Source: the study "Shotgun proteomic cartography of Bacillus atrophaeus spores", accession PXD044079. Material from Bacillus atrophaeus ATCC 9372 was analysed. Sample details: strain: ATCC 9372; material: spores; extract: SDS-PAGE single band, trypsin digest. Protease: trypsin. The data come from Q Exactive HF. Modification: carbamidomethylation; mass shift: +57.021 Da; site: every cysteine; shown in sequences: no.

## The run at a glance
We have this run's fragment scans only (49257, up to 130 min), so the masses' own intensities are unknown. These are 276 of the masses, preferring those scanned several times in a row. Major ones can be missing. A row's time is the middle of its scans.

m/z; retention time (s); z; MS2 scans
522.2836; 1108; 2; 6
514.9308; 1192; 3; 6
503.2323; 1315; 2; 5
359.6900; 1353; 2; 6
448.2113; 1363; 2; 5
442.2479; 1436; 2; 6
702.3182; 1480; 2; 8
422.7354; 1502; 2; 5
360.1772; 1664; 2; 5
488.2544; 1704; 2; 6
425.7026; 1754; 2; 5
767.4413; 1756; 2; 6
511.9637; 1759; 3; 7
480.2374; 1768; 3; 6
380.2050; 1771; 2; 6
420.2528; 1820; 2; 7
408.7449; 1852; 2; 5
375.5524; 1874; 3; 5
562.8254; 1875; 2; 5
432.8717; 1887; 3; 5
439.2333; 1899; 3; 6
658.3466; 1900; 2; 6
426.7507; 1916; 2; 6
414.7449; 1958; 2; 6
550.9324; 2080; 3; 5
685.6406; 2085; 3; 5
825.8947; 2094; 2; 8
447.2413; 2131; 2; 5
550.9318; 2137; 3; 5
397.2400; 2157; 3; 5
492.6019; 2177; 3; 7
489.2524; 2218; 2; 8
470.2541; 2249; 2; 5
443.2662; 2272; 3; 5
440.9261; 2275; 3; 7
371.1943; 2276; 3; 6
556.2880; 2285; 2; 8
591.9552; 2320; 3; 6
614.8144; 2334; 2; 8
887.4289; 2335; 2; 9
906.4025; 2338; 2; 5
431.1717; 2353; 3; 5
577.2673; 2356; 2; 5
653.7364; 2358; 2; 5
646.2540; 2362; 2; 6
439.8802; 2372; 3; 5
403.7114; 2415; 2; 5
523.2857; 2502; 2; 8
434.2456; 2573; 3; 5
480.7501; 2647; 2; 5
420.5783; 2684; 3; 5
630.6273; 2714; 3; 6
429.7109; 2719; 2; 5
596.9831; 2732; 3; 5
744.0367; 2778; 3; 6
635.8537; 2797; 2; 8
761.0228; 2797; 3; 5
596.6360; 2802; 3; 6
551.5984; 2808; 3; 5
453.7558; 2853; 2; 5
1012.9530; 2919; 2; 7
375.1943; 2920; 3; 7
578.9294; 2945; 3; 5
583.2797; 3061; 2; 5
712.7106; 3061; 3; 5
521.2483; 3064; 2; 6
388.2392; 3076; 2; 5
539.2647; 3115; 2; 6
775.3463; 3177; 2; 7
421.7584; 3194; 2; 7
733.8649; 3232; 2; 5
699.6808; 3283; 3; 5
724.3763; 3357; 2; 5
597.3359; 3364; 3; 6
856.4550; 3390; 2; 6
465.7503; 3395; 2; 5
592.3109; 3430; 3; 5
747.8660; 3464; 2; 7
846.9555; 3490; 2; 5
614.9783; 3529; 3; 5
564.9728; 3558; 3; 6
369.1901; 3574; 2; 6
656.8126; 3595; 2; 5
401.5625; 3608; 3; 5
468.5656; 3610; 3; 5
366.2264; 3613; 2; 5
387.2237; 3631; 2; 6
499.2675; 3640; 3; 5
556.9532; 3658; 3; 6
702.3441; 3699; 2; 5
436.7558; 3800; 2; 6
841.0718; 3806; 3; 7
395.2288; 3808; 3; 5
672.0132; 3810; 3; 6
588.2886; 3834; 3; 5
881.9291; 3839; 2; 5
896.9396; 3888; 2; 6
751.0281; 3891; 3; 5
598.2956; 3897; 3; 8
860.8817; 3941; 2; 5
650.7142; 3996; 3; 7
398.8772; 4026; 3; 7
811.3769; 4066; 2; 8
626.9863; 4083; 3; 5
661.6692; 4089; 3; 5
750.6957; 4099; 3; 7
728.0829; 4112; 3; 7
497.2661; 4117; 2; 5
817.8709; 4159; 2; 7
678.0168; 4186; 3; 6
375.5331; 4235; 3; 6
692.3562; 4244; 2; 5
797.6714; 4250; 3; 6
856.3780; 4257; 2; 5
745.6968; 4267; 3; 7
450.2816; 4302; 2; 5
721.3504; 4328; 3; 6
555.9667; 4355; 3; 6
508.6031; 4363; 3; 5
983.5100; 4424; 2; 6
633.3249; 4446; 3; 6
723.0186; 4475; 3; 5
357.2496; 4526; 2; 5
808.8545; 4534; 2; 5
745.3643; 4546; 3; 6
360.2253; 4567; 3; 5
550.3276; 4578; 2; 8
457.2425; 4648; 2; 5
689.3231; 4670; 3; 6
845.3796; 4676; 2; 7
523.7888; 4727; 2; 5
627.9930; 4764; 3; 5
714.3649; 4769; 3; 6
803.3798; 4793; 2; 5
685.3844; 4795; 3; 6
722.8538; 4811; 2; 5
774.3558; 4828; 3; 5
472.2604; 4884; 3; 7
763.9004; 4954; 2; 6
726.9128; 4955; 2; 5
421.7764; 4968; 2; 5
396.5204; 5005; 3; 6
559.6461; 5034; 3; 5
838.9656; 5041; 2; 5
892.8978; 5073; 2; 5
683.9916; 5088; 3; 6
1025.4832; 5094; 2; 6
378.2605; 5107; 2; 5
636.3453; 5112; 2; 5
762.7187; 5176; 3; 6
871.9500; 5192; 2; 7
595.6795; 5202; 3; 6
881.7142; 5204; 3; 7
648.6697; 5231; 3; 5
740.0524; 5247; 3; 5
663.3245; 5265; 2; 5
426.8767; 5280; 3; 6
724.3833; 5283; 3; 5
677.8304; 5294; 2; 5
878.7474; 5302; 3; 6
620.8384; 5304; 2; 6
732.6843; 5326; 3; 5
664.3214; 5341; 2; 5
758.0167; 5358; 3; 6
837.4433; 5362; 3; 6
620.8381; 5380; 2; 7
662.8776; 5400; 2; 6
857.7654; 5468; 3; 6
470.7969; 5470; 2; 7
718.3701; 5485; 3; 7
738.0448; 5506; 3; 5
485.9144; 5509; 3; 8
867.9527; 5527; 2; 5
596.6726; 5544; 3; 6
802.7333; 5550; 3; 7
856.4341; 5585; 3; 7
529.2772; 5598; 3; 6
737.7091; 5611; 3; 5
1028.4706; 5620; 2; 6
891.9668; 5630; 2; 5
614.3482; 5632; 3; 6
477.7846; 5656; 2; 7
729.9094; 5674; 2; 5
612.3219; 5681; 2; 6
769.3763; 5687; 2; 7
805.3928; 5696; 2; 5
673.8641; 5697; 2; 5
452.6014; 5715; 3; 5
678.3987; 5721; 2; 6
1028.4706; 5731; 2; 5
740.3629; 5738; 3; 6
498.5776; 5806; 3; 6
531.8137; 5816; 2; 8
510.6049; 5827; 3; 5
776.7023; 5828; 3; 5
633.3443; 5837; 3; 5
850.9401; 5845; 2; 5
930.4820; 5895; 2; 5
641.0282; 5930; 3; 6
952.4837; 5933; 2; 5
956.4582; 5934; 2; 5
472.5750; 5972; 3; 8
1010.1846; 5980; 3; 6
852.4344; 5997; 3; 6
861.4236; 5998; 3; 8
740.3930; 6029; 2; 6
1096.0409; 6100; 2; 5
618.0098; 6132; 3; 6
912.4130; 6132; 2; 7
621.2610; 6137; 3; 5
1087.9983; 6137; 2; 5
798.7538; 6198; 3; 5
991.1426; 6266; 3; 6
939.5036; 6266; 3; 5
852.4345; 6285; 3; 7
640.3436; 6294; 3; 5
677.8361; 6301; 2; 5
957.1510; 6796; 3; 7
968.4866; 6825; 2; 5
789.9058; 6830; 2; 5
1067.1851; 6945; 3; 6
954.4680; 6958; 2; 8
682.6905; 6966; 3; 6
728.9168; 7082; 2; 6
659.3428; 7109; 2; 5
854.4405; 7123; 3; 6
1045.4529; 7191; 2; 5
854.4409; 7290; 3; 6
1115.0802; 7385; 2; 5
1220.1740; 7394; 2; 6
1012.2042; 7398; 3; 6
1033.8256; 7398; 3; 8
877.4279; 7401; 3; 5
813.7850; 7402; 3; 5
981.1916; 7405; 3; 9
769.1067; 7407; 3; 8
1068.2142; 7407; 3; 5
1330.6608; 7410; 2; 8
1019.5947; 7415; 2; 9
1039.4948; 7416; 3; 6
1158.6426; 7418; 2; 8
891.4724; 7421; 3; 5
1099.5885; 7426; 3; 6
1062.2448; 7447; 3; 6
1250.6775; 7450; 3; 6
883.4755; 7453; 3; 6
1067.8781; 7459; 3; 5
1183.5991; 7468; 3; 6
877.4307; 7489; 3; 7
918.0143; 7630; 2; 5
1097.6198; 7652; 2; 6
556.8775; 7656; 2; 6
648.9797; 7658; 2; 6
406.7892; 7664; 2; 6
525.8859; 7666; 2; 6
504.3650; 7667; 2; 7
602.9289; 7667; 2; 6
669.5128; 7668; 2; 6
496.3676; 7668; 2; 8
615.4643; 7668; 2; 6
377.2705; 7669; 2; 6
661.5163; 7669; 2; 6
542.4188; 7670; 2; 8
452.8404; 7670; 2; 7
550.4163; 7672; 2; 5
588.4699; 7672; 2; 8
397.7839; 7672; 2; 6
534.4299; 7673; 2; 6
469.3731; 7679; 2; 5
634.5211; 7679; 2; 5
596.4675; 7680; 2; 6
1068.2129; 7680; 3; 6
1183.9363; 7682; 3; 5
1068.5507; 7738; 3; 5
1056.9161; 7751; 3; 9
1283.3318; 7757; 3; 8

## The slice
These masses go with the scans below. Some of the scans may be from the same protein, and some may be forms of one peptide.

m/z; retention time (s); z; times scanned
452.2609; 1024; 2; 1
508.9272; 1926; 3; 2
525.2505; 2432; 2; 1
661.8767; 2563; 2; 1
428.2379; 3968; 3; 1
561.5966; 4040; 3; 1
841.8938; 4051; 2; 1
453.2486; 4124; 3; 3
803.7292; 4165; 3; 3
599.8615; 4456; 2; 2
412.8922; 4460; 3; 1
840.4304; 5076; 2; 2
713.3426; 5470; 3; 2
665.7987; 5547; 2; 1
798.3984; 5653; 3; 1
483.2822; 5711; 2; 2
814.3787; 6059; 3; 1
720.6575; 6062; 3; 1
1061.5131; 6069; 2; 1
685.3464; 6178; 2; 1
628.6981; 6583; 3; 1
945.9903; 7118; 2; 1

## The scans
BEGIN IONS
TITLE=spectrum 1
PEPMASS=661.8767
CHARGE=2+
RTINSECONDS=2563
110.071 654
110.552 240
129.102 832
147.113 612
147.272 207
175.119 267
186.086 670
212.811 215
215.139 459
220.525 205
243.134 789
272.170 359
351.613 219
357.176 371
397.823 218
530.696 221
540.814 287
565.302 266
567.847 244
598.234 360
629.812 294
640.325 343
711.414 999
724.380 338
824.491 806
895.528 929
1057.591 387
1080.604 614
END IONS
Assignment: IENAAITAHGVVK
Certainty: 99%
Competing matches: none
Protein: Alpha-1,4 glucan phosphorylase (BATR1942_13275, A0ABM5M046)
Marked peaks: 110.071 is H immonium, 129.102 is y1-H2O, 147.113 is y1, 186.086 is int. NA, 215.139 is a2, 243.134 is b2, 357.176 is b3, 540.814 is y11^2, 711.414 is y7, 824.491 is y8, 895.528 is y9, 1080.604 is y11

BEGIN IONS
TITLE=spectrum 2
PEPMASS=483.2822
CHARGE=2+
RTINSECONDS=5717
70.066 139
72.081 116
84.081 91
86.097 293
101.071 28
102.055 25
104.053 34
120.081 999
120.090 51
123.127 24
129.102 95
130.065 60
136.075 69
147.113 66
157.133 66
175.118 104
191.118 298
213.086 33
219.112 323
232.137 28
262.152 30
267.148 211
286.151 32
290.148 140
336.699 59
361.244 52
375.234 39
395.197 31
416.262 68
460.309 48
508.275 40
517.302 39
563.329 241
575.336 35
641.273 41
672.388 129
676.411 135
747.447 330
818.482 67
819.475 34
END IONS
Assignment: FAALFLQR
Certainty: 99%
Competing matches: none
Protein: Alpha-1,4 glucan phosphorylase (BATR1942_13275, A0ABM5M046)
Marked peaks: 86.097 is L/I immonium, 101.071 is Q immonium, 120.081 is F immonium, 175.118 is y1, 191.118 is a2, 219.112 is b2, 262.152 is a3, 286.151 is y2-NH3, 290.148 is b3, 416.262 is y3, 563.329 is y4, 676.411 is y5, 747.447 is y6, 818.482 is y7

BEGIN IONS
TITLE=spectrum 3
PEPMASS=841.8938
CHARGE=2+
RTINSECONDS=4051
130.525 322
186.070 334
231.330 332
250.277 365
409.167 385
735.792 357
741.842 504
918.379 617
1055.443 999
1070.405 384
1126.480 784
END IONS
Assignment: SIENIAHSGYFSSDR
Certainty: 90%
Competing matches: none
Protein: Alpha-1,4 glucan phosphorylase (BATR1942_13275, A0ABM5M046)
Marked peaks: 741.842 is y13^2, 918.379 is y8, 1055.443 is y9, 1126.480 is y10

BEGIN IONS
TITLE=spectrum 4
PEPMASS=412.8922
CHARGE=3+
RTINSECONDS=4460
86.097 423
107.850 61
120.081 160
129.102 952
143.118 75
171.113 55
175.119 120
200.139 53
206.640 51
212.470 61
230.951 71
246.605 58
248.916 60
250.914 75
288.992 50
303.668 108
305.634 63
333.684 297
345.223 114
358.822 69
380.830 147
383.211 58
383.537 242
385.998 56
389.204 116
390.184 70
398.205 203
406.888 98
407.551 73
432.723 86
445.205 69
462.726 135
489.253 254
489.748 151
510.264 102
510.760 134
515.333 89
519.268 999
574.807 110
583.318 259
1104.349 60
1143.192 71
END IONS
Assignment: AKLEELGLGLR plus a calcium ion in place of two protons (+37.947 Da), site not determined
Certainty: 90%
Competing matches: none
Protein: DNA-directed RNA polymerase subunit alpha (rpoA, A0ABM5M3N7)
Marked peaks: 86.097 is L/I immonium, 143.118 is int. LG-CO, 171.113 is int. LG, 175.119 is y1, 200.139 is b2, 345.223 is y3, 390.184 is b7^2, 398.205 is y7^2, 406.888 is parent-H2O^3, 462.726 is y8^2, 510.264 is y9-H2O^2, 515.333 is y5, 519.268 is y9^2, 574.807 is y10-NH3^2, 583.318 is y10^2

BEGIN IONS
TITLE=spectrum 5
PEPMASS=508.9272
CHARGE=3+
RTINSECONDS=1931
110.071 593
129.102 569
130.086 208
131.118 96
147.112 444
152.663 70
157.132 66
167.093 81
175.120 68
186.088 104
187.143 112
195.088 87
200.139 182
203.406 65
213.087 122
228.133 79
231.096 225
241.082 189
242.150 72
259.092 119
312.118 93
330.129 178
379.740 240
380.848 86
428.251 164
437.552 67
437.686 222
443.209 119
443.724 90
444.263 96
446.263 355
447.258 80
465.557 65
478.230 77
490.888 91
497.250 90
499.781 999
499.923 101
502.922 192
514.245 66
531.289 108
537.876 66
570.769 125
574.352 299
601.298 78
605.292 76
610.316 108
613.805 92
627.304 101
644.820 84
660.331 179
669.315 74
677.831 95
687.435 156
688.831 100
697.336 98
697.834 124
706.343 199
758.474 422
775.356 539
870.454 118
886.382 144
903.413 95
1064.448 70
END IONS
Assignment: unidentified

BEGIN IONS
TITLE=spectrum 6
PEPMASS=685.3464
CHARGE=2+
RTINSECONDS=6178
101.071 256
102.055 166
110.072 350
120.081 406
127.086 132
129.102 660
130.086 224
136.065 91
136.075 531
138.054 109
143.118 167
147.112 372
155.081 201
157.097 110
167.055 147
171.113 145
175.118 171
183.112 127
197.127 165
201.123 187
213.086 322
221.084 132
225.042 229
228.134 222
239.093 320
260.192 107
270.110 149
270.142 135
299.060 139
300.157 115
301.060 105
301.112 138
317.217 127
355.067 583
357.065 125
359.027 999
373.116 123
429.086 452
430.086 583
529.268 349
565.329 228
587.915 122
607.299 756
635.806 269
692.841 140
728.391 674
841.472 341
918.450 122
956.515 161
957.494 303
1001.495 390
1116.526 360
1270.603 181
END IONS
Assignment: VGPDCIYTFGLK
Certainty: 99%
Competing matches: none
Protein: Alpha-1,4 glucan phosphorylase (BATR1942_13275, A0ABM5M046)
Marked peaks: 120.081 is F immonium, 127.086 is int. GP-CO, 129.102 is a2, 130.086 is y1-NH3, 136.075 is Y immonium, 143.118 is int. GL-CO, 147.112 is y1, 155.081 is int. GP, 157.097 is b2, 171.113 is int. GL, 213.086 is int. PD, 260.192 is y2, 317.217 is y3, 373.116 is int. PDC, 565.329 is y5, 607.299 is y10^2, 635.806 is y11^2, 728.391 is y6, 841.472 is y7, 1001.495 is y8, 1116.526 is y9, 1270.603 is y11

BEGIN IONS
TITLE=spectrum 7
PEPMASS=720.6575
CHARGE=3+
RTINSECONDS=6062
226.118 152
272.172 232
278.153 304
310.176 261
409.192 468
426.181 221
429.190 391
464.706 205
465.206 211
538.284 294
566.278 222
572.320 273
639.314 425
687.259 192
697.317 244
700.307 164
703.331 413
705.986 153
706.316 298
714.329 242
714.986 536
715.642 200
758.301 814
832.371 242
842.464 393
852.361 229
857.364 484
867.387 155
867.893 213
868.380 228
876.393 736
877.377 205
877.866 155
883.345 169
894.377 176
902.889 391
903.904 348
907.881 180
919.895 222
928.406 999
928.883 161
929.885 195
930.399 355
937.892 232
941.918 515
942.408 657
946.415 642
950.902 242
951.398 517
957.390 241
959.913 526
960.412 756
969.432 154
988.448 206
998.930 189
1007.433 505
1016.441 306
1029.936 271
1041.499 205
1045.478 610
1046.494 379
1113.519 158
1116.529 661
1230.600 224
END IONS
Assignment: AGINTVQELANKTEEDMMK with a calcium ion in place of two protons (+37.947 Da) (unlocalised)
Certainty: 40%
Competing matches: none
Protein: DNA-directed RNA polymerase subunit alpha (rpoA, A0ABM5M3N7), if the peptide is right
Marked peaks: 278.153 is y2, 409.192 is y3, 639.314 is b12^2, 714.986 is parent-NH3^3, 852.361 is y14^2, 867.387 is b16-H2O^2, 867.893 is b16-NH3^2, 876.393 is b16^2, 883.345 is y7, 894.377 is y15-NH3^2, 902.889 is y15^2, 941.918 is b17^2, 946.415 is b9-H2O, 950.902 is y16-H2O^2, 951.398 is y16-NH3^2, 959.913 is y16^2, 960.412 is y16^2+i, 998.930 is b18-NH3^2, 1007.433 is b18^2, 1016.441 is y17^2

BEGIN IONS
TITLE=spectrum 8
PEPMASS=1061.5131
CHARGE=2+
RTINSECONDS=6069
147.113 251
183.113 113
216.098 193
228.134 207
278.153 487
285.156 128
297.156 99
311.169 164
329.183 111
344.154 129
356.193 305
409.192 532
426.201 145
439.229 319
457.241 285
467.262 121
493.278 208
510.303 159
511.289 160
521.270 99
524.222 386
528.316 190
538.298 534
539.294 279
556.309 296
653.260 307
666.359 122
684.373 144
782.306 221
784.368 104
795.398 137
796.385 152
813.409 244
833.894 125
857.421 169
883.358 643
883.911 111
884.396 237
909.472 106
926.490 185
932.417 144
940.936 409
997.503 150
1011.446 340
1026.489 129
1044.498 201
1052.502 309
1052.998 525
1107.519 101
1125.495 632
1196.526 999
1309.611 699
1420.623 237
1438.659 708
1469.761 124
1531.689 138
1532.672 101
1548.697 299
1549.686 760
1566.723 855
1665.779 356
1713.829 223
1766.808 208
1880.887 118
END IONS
Assignment: AGINTVQELANKTEEDMMK
Certainty: 99%
Competing matches: none
Protein: DNA-directed RNA polymerase subunit alpha (rpoA, A0ABM5M3N7)
Marked peaks: 147.113 is y1, 216.098 is int. NT, 228.134 is int. IN, 278.153 is y2, 285.156 is int. GIN, 311.169 is int. INT-H2O, 329.183 is int. INT, 356.193 is b4, 409.192 is y3, 439.229 is b5-H2O, 457.241 is b5, 524.222 is y4, 528.316 is a6, 538.298 is b6-H2O, 556.309 is b6, 653.260 is y5, 666.359 is b7-H2O, 684.373 is b7, 782.306 is y6, 795.398 is b8-H2O, 796.385 is b8-NH3, 813.409 is b8, 857.421 is b16^2, 883.358 is y7, 883.911 is y15^2, 909.472 is b9-NH3, 926.490 is b9, 932.417 is y16-NH3^2, 940.936 is y16^2, 1011.446 is y8, 1052.502 is parent-H2O^2, 1052.998 is parent-NH3^2, 1125.495 is y9, 1196.526 is y10, 1309.611 is y11, 1438.659 is y12, 1469.761 is b14, 1548.697 is y13-H2O, 1549.686 is y13-NH3, 1566.723 is y13, 1665.779 is y14, 1713.829 is b16, 1766.808 is y15, 1880.887 is y16

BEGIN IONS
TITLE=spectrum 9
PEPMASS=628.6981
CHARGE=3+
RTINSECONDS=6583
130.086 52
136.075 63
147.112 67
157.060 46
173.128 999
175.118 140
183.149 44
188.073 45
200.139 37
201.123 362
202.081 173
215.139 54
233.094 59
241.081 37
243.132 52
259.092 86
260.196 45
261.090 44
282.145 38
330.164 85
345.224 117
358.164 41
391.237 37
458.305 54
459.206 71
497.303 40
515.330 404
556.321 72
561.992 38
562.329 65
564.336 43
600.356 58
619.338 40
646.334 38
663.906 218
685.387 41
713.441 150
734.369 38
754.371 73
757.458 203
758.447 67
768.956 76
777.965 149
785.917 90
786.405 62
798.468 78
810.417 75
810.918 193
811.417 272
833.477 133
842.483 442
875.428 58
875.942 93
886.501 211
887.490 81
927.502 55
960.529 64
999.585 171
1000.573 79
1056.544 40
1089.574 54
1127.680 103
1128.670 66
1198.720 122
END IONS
Against scan 4, this peptide measures about 647.42 Da heavier. Shared peaks include scan 4's y1, y3 and y5.
Assignment: SLEEVKAKLEELGLGLR
Certainty: 99%
Competing matches: none
Protein: DNA-directed RNA polymerase subunit alpha (rpoA, A0ABM5M3N7)
Marked peaks: 173.128 is a2, 175.118 is y1, 200.139 is int. KA, 201.123 is b2, 215.139 is int. LE-CO, 241.081 is int. EE-H2O, 243.132 is int. LE, 259.092 is int. EE, 330.164 is b3, 345.224 is y3, 458.305 is y4, 459.206 is b4, 515.330 is y5, 561.992 is y15^3, 562.329 is y15^3+i, 564.336 is y10^2, 663.906 is y12^2, 685.387 is b12^2, 713.441 is y13^2, 757.458 is y7, 768.956 is y14-H2O^2, 777.965 is y14^2, 833.477 is y15-H2O^2, 842.483 is y15^2, 886.501 is y8, 999.585 is y9, 1127.680 is y10, 1198.720 is y11

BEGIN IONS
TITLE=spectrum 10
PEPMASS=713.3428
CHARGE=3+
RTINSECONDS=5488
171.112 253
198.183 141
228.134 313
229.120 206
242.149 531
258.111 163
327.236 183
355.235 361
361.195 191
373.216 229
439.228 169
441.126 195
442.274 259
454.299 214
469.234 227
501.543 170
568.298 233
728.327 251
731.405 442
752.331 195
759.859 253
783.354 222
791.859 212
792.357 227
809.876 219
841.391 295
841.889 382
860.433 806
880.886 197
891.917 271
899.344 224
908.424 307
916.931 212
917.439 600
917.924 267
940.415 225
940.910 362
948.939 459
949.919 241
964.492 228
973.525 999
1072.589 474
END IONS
Assignment: AGINTVQELANKTEEDM(ox)MK
Certainty: 50%
Competing matches: AGINTVQELANKTEEDMM(ox)K (confidence 40%)
These differ only in where the modification sits.
Protein: DNA-directed RNA polymerase subunit alpha (rpoA, A0ABM5M3N7)
Marked peaks (top candidate): 242.149 is b3, 439.228 is b5-H2O, 759.859 is y13-CH4SO^2, 783.354 is y13-NH3^2, 791.859 is y13^2, 792.357 is y13^2+i, 841.391 is y14^2, 841.889 is y14^2+i, 891.917 is y15^2, 899.344 is y7, 940.415 is y16-NH3^2, 940.910 is y16-NH3^2+i, 948.939 is y16^2

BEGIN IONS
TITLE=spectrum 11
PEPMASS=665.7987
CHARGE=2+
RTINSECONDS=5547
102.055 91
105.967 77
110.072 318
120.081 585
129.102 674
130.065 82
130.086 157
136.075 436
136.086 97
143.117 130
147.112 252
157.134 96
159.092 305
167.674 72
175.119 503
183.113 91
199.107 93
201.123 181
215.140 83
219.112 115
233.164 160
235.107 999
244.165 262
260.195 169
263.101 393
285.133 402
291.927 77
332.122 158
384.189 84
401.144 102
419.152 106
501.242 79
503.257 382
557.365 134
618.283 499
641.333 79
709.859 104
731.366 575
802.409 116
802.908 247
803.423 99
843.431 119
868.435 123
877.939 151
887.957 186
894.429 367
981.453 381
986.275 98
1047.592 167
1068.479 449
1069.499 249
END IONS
Assignment: DFSSYLDAQER
Certainty: 99%
Competing matches: none
Protein: Alpha-1,4 glucan phosphorylase (BATR1942_13275, A0ABM5M046)
Marked peaks: 102.055 is E immonium, 120.081 is F immonium, 136.075 is Y immonium, 175.119 is y1, 235.107 is a2, 263.101 is b2, 332.122 is b3-H2O, 419.152 is b4-H2O, 503.257 is y4, 618.283 is y5, 731.366 is y6, 894.429 is y7, 981.453 is y8

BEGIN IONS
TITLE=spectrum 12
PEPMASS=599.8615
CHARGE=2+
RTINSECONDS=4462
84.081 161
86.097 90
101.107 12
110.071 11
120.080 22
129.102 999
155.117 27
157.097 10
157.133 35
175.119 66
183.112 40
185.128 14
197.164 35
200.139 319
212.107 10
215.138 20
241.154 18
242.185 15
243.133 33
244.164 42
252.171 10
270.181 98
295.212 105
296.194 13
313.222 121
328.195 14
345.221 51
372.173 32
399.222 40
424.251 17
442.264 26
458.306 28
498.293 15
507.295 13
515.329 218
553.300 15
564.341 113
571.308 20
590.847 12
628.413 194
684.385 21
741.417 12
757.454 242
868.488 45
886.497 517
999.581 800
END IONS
Compared with scan 4, this peptide measures about 37.95 Da lighter. Shared peaks include scan 4's b2, y1, y3 and y5. Shifted by that mass, divided by the ion's charge: scan 4's y10^2 to 564.341.
Assignment: AKLEELGLGLR
Certainty: 99%
Competing matches: none
Protein: DNA-directed RNA polymerase subunit alpha (rpoA, A0ABM5M3N7)
Marked peaks: 84.081 is K-NH3 immonium, 86.097 is L/I immonium, 101.107 is K immonium, 175.119 is y1, 183.112 is b2-NH3, 200.139 is b2, 215.138 is int. LE-CO, 242.185 is int. KL, 243.133 is int. LE, 295.212 is b3-H2O, 296.194 is b3-NH3, 313.222 is b3, 328.195 is y3-NH3, 345.221 is y3, 372.173 is int. LEE, 424.251 is b4-H2O, 442.264 is b4, 458.306 is y4, 515.329 is y5, 553.300 is b5-H2O, 564.341 is y10^2, 571.308 is b5, 628.413 is y6, 684.385 is b6, 741.417 is b7, 757.454 is y7, 868.488 is y8-H2O, 886.497 is y8, 999.581 is y9

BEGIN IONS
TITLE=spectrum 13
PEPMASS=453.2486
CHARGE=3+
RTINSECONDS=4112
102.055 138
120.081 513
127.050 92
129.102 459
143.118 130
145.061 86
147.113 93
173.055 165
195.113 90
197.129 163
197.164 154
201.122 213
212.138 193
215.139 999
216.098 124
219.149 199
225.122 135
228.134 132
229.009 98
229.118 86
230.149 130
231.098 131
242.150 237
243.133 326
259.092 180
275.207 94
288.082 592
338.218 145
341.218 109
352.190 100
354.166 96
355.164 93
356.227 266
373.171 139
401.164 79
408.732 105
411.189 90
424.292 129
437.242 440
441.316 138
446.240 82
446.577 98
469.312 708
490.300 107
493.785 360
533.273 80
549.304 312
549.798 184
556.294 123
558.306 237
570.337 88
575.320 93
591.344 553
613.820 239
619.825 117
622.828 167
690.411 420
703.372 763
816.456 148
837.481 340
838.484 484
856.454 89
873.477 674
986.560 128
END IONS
Assignment: LEELGLGLRKDD
Certainty: 99%
Competing matches: none
Protein: DNA-directed RNA polymerase subunit alpha (rpoA, A0ABM5M3N7)
Marked peaks: 102.055 is E immonium, 215.139 is a2, 225.122 is b2-H2O, 228.134 is int. GLG, 243.133 is b2, 341.218 is int. LGLG, 352.190 is y6^2, 354.166 is b3-H2O, 408.732 is y7^2, 437.242 is y8^2, 493.785 is y9^2, 549.304 is y10-H2O^2, 549.798 is y10-NH3^2, 558.306 is y10^2, 613.820 is y11-H2O^2, 622.828 is y11^2, 703.372 is y6, 816.456 is y7, 856.454 is y8-NH3, 873.477 is y8, 986.560 is y9

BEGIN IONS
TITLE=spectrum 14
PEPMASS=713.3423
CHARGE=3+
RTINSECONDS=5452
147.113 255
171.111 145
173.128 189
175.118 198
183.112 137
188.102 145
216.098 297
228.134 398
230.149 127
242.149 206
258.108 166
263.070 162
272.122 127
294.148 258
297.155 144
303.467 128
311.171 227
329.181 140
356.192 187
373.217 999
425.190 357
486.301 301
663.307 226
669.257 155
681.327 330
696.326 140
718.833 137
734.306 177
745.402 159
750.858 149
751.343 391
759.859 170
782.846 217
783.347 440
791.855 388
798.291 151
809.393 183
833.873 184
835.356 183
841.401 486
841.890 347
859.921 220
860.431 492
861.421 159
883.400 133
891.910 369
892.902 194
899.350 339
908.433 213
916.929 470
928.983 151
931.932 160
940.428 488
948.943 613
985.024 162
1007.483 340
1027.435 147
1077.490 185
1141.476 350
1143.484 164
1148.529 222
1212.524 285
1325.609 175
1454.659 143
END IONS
Against scan 8, this peptide measures about 15.99 Da heavier. The peaks in common include scan 8's b4 and y1. Moved by the same mass: that scan's y2 to 294.148, y3 to 425.190, y5 to 669.257, y6 to 798.291, y7 to 899.350.
Assignment: AGINTVQELANKTEEDMM(ox)K
Certainty: 95%
Competing matches: AGINTVQELANKTEEDM(ox)MK (confidence 5%)
These differ only in where the modification sits.
Protein: DNA-directed RNA polymerase subunit alpha (rpoA, A0ABM5M3N7)
Marked peaks (top candidate): 147.113 is y1, 171.111 is int. GI, 188.102 is int. NT-CO, 216.098 is int. NT, 228.134 is int. IN, 230.149 is y2-CH4SO, 242.149 is b3, 258.108 is int. QE, 294.148 is y2, 311.171 is int. INT-H2O, 329.181 is int. INT, 356.192 is b4, 425.190 is y3, 663.307 is y11^2, 669.257 is y5, 718.833 is y12-H2O^2, 734.306 is y6-CH4SO, 759.859 is y13-CH4SO^2, 782.846 is y13-H2O^2, 783.347 is y13-NH3^2, 791.855 is y13^2, 798.291 is y6, 809.393 is y14-CH4SO^2, 841.401 is y14^2, 859.921 is y15-CH4SO^2, 883.400 is y15-NH3^2, 891.910 is y15^2, 899.350 is y7, 940.428 is y16-NH3^2, 948.943 is y16^2, 1027.435 is y8, 1077.490 is y9-CH4SO, 1141.476 is y9, 1148.529 is y10-CH4SO, 1212.524 is y10, 1325.609 is y11, 1454.659 is y12

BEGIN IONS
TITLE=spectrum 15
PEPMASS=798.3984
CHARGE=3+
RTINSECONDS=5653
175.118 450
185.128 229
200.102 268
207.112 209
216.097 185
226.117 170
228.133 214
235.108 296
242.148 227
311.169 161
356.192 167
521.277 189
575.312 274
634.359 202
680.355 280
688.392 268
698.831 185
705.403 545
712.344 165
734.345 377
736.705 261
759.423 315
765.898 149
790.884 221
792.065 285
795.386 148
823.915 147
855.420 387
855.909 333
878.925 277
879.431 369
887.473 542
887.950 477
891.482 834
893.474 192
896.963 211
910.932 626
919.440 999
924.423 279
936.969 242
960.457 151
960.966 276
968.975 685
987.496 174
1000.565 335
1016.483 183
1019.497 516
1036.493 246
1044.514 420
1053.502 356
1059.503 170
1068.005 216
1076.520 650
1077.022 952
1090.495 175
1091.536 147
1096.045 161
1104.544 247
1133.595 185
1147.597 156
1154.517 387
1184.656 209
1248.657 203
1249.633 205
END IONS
Compared with scan 14, the neutral mass is about 255.17 Da heavier. The peaks in common include scan 14's b3 and b4. Shifted by that mass, divided by the ion's charge: scan 14's y3 to 680.355 (y5 here), y5 to 924.423 (y7 here), y7 to 1154.517 (y9 here), y11^2 to 790.884 (y13^2 here), y13^2 to 919.440 (y15^2 here).
Assignment: AGINTVQELANKTEEDMM(ox)KVR
Certainty: 50%
Competing matches: AGINTVQELANKTEEDM(ox)MKVR (confidence 45%)
These differ only in where the modification sits.
Protein: DNA-directed RNA polymerase subunit alpha (rpoA, A0ABM5M3N7)
Marked peaks (top candidate): 175.118 is y1, 242.148 is b3, 356.192 is b4, 680.355 is y5, 698.831 is y11^2, 734.345 is y12^2, 790.884 is y13^2, 795.386 is y6, 855.420 is y14^2, 910.932 is y15-NH3^2, 919.440 is y15^2, 924.423 is y7, 936.969 is y16-CH4SO^2, 960.457 is y16-NH3^2, 960.966 is y16-NH3^2+i, 968.975 is y16^2, 987.496 is y17-CH4SO^2, 1019.497 is y17^2, 1044.514 is y18-CH4SO^2, 1068.005 is y18-NH3^2, 1076.520 is y18^2, 1077.022 is y18^2+i, 1154.517 is y9

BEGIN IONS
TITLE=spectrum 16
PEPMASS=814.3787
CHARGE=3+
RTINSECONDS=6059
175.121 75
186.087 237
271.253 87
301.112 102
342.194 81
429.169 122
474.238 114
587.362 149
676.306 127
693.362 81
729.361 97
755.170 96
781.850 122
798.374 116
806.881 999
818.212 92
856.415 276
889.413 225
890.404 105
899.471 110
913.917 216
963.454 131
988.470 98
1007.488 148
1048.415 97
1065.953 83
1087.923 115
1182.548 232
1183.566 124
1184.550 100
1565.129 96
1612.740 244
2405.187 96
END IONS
Assignment: NADQSVDVPFWGHVNVSDQNGR
Certainty: 99%
Competing matches: none
Protein: Alpha-1,4 glucan phosphorylase (BATR1942_13275, A0ABM5M046)
Marked peaks: 175.121 is y1, 186.087 is b2, 301.112 is b3, 429.169 is b4, 474.238 is y4, 676.306 is y6, 798.374 is y14-NH3^2, 806.881 is y14^2, 856.415 is y15^2, 889.413 is y8, 913.917 is y16^2, 963.454 is y17^2, 988.470 is y9, 1182.548 is y11, 1612.740 is y14

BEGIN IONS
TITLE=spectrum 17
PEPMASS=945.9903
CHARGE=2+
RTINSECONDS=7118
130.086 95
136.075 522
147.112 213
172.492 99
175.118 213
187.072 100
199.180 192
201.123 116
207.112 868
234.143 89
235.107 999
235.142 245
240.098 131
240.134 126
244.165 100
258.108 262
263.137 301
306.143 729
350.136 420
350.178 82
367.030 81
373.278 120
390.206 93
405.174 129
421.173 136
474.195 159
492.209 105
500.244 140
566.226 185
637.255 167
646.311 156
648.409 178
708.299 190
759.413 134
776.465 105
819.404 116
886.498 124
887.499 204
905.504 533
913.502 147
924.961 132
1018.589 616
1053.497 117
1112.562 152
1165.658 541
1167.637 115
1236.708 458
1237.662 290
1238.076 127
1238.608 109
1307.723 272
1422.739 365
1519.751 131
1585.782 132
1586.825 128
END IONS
Assignment: SFAYDAAFIEQFQLIK
Certainty: 99%
Competing matches: none
Protein: Alpha-1,4 glucan phosphorylase (BATR1942_13275, A0ABM5M046)
Marked peaks: 130.086 is y1-NH3, 136.075 is Y immonium, 147.112 is y1, 187.072 is int. DA, 207.112 is a2, 235.107 is b2, 240.098 is int. EQ-H2O, 258.108 is int. EQ, 306.143 is b3, 350.136 is int. AYD, 373.278 is y3, 405.174 is int. EQF, 421.173 is int. AYDA, 566.226 is b5-H2O, 637.255 is b6-H2O, 648.409 is y5, 708.299 is b7-H2O, 776.465 is y6, 887.499 is y7-H2O, 905.504 is y7, 1018.589 is y8, 1165.658 is y9, 1236.708 is y10, 1307.723 is y11

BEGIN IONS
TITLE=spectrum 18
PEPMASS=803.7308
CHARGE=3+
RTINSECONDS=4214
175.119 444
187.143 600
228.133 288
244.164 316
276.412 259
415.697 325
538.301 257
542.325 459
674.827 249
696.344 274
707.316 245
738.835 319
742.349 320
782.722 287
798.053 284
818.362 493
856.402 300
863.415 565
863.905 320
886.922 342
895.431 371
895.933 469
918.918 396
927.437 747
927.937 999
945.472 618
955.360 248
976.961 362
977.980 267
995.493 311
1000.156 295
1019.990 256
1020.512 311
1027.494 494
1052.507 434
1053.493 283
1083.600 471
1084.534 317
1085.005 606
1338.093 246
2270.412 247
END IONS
Compared with scan 14, this peptide measures about 271.17 Da heavier. Moved by the same mass, divided by the ion's charge: scan 14's y3 to 696.344 (y5 here), y13^2 to 927.437 (y15^2 here), y14^2 to 976.961 (y16^2 here), y15^2 to 1027.494 (y17^2 here), y16^2 to 1084.534 (y18^2 here).
Assignment: AGINTVQELANKTEEDM(ox)M(ox)KVR
Certainty: 90%
Competing matches: none
Protein: DNA-directed RNA polymerase subunit alpha (rpoA, A0ABM5M3N7)
Marked peaks: 175.119 is y1, 538.301 is b6-H2O, 696.344 is y5, 742.349 is y12^2, 798.053 is parent-NH3^3, 863.415 is y14^2, 918.918 is y15-NH3^2, 927.437 is y15^2, 927.937 is y15^2+i, 976.961 is y16^2, 995.493 is y17-CH4SO^2, 1027.494 is y17^2, 1084.534 is y18^2

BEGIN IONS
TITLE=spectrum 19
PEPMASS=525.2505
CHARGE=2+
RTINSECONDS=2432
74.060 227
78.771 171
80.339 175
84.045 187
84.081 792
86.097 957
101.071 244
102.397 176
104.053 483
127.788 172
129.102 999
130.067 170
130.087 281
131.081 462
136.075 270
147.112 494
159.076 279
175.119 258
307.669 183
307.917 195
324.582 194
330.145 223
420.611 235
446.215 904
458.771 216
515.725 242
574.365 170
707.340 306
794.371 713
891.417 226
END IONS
Assignment: ASPSYYYAK
Certainty: 99%
Competing matches: none
Protein: Alpha-1,4 glucan phosphorylase (BATR1942_13275, A0ABM5M046)
Marked peaks: 84.081 is K-NH3 immonium, 129.102 is y1-H2O, 130.087 is y1-NH3, 131.081 is a2, 136.075 is Y immonium, 147.112 is y1, 159.076 is b2, 446.215 is y7^2, 707.340 is y5, 794.371 is y6, 891.417 is y7

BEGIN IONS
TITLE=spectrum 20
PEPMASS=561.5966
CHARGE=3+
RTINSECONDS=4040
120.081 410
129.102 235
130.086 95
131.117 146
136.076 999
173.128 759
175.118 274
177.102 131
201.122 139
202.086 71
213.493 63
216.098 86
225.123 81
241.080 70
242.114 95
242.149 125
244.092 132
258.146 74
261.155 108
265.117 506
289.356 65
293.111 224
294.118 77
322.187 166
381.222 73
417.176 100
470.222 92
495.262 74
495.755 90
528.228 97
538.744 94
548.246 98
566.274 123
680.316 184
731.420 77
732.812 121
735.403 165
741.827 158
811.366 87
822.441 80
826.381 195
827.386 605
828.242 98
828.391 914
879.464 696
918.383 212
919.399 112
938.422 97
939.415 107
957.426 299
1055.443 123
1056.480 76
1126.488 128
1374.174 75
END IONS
The same neutral mass as scan 3, in a different charge state and at about the same time. Recurring here: that scan's y8, y9, y10 and y13^2.
Assignment: SIENIAHSGYFSSDR
Certainty: 90%
Competing matches: none
Protein: Alpha-1,4 glucan phosphorylase (BATR1942_13275, A0ABM5M046)
Marked peaks: 120.081 is F immonium, 136.076 is Y immonium, 173.128 is a2, 175.118 is y1, 201.122 is b2, 322.187 is int. IAH, 528.228 is y9^2, 732.812 is y13-H2O^2, 741.827 is y13^2, 918.383 is y8, 1055.443 is y9, 1126.488 is y10

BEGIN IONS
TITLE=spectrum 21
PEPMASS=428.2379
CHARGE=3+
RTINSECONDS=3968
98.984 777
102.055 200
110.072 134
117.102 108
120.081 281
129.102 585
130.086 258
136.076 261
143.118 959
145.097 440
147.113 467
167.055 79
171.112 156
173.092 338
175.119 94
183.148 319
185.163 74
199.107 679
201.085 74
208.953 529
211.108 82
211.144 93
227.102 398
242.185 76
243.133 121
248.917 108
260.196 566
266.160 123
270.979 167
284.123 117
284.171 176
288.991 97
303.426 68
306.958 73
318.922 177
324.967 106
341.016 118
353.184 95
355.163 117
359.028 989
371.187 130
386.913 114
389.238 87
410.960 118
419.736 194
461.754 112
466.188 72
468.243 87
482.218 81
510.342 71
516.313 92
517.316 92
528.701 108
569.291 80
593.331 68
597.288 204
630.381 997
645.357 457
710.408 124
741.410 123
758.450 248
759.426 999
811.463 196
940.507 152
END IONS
Assignment: GITAETAELLHK
Certainty: 99%
Competing matches: none
Protein: DUF948 domain-containing protein (BATR1942_12700, A0ABN3ZBT0)
Marked peaks: 102.055 is E immonium, 110.072 is H immonium, 129.102 is y1-H2O, 130.086 is y1-NH3, 143.118 is a2, 147.113 is y1, 171.112 is b2, 266.160 is y2-H2O, 284.171 is y2, 461.754 is y8-H2O^2, 510.342 is y4, 811.463 is y7, 940.507 is y8

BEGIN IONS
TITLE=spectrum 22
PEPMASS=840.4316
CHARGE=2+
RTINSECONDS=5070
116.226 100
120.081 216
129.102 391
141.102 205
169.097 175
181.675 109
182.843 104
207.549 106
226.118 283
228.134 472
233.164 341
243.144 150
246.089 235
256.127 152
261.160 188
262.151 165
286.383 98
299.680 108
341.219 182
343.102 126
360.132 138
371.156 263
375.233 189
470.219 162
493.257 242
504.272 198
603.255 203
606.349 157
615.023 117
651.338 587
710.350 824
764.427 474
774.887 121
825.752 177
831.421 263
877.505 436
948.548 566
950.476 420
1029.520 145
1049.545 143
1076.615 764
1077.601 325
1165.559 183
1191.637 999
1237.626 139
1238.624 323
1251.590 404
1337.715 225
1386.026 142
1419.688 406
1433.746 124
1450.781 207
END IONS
Assignment: IFPASDVSEQISTASK
Certainty: 90%
Competing matches: none
Protein: Alpha-1,4 glucan phosphorylase (BATR1942_13275, A0ABM5M046)
Marked peaks: 120.081 is F immonium, 129.102 is y1-H2O, 233.164 is a2, 256.127 is int. PAS, 261.160 is b2, 371.156 is int. PASD, 493.257 is y5, 606.349 is y6, 710.350 is y14^2, 774.887 is y15-H2O^2, 831.421 is parent-H2O^2, 950.476 is y9, 1049.545 is y10, 1251.590 is y12, 1419.688 is y14
Likely interfering peptide: MNNKDQALIFELSR (2+, m/z 839.93): 246.089 is b2, 262.151 is y2, 360.132 is b3, 375.233 is y3, 603.255 is b5, 764.427 is y6, 948.548 is y8, 1191.637 is y10

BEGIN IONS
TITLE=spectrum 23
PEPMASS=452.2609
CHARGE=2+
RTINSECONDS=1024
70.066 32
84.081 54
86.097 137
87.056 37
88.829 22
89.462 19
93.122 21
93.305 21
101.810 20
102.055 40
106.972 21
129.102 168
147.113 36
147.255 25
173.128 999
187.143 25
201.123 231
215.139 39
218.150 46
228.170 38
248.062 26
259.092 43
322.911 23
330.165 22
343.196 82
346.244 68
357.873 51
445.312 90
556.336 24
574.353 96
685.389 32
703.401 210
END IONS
Compared with scan 9, this peptide measures about 980.57 Da lighter. The peaks in common include that scan's b2 and b3. Moved by the same mass: scan 9's y10 to 147.113 (y1 here), y11 to 218.150 (y2 here).
Assignment: SLEEVKAK
Certainty: 99%
Competing matches: none
Protein: DNA-directed RNA polymerase subunit alpha (rpoA, A0ABM5M3N7)
Marked peaks: 84.081 is K-NH3 immonium, 86.097 is L/I immonium, 102.055 is E immonium, 129.102 is y1-H2O, 147.113 is y1, 173.128 is a2, 201.123 is b2, 218.150 is y2, 228.170 is int. VK, 259.092 is int. EE, 330.165 is b3, 343.196 is y6-H2O^2, 346.244 is y3, 445.312 is y4, 574.353 is y5, 685.389 is y6-H2O, 703.401 is y6

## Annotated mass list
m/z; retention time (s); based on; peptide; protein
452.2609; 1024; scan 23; SLEEVKAK; rpoA
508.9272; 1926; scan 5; unassigned; -
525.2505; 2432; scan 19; ASPSYYYAK; Alpha-1,4 glucan phosphorylase (A0ABM5M046)
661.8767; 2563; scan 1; IENAAITAHGVVK; Alpha-1,4 glucan phosphorylase (A0ABM5M046)
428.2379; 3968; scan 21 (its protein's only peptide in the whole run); GITAETAELLHK; DUF948 domain-containing protein (A0ABN3ZBT0) (rests on one peptide)
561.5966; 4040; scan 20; SIENIAHSGYFSSDR; Alpha-1,4 glucan phosphorylase (A0ABM5M046)
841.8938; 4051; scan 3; SIENIAHSGYFSSDR; Alpha-1,4 glucan phosphorylase (A0ABM5M046)
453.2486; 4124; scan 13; LEELGLGLRKDD; rpoA
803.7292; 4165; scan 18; AGINTVQELANKTEEDM(ox)M(ox)KVR; rpoA
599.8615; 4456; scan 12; AKLEELGLGLR; rpoA
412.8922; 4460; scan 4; AKLEELGLGLR with a calcium ion in place of two protons (+37.947 Da) (unlocalised); rpoA
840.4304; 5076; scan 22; IFPASDVSEQISTASK; Alpha-1,4 glucan phosphorylase (A0ABM5M046)
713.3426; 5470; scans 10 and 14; AGINTVQELANKTEEDMM(ox)K (site uncertain); rpoA
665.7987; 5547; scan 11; DFSSYLDAQER; Alpha-1,4 glucan phosphorylase (A0ABM5M046)
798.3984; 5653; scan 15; AGINTVQELANKTEEDMM(ox)KVR (site uncertain); rpoA
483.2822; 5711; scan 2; FAALFLQR; Alpha-1,4 glucan phosphorylase (A0ABM5M046)
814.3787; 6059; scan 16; NADQSVDVPFWGHVNVSDQNGR; Alpha-1,4 glucan phosphorylase (A0ABM5M046)
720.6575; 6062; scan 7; AGINTVQELANKTEEDMMK with a calcium ion in place of two protons (+37.947 Da) (unlocalised) (only a guess); rpoA, if the peptide is right
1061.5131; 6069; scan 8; AGINTVQELANKTEEDMMK; rpoA
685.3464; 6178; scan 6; VGPDCIYTFGLK; Alpha-1,4 glucan phosphorylase (A0ABM5M046)
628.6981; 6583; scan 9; SLEEVKAKLEELGLGLR; rpoA
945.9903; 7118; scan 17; SFAYDAAFIEQFQLIK; Alpha-1,4 glucan phosphorylase (A0ABM5M046)

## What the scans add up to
- Scans 1, 2, 3, 6, 11, 16, 17, 19, 20 and 22: 9 peptides of Alpha-1,4 glucan phosphorylase (BATR1942_13275, A0ABM5M046). These scans cover residues 8-15, 174-195, 394-406, 489-504, 575-583, 622-637, 669-680, 743-753 and 768-782 of its 798 residues.
- Scans 4, 8, 9, 10, 12, 13, 14, 15, 18 and 23: 6 peptides of DNA-directed RNA polymerase subunit alpha (rpoA, A0ABM5M3N7). These scans cover residues 269-289 and 295-314 of its 314 residues. Scan 7 may belong here too.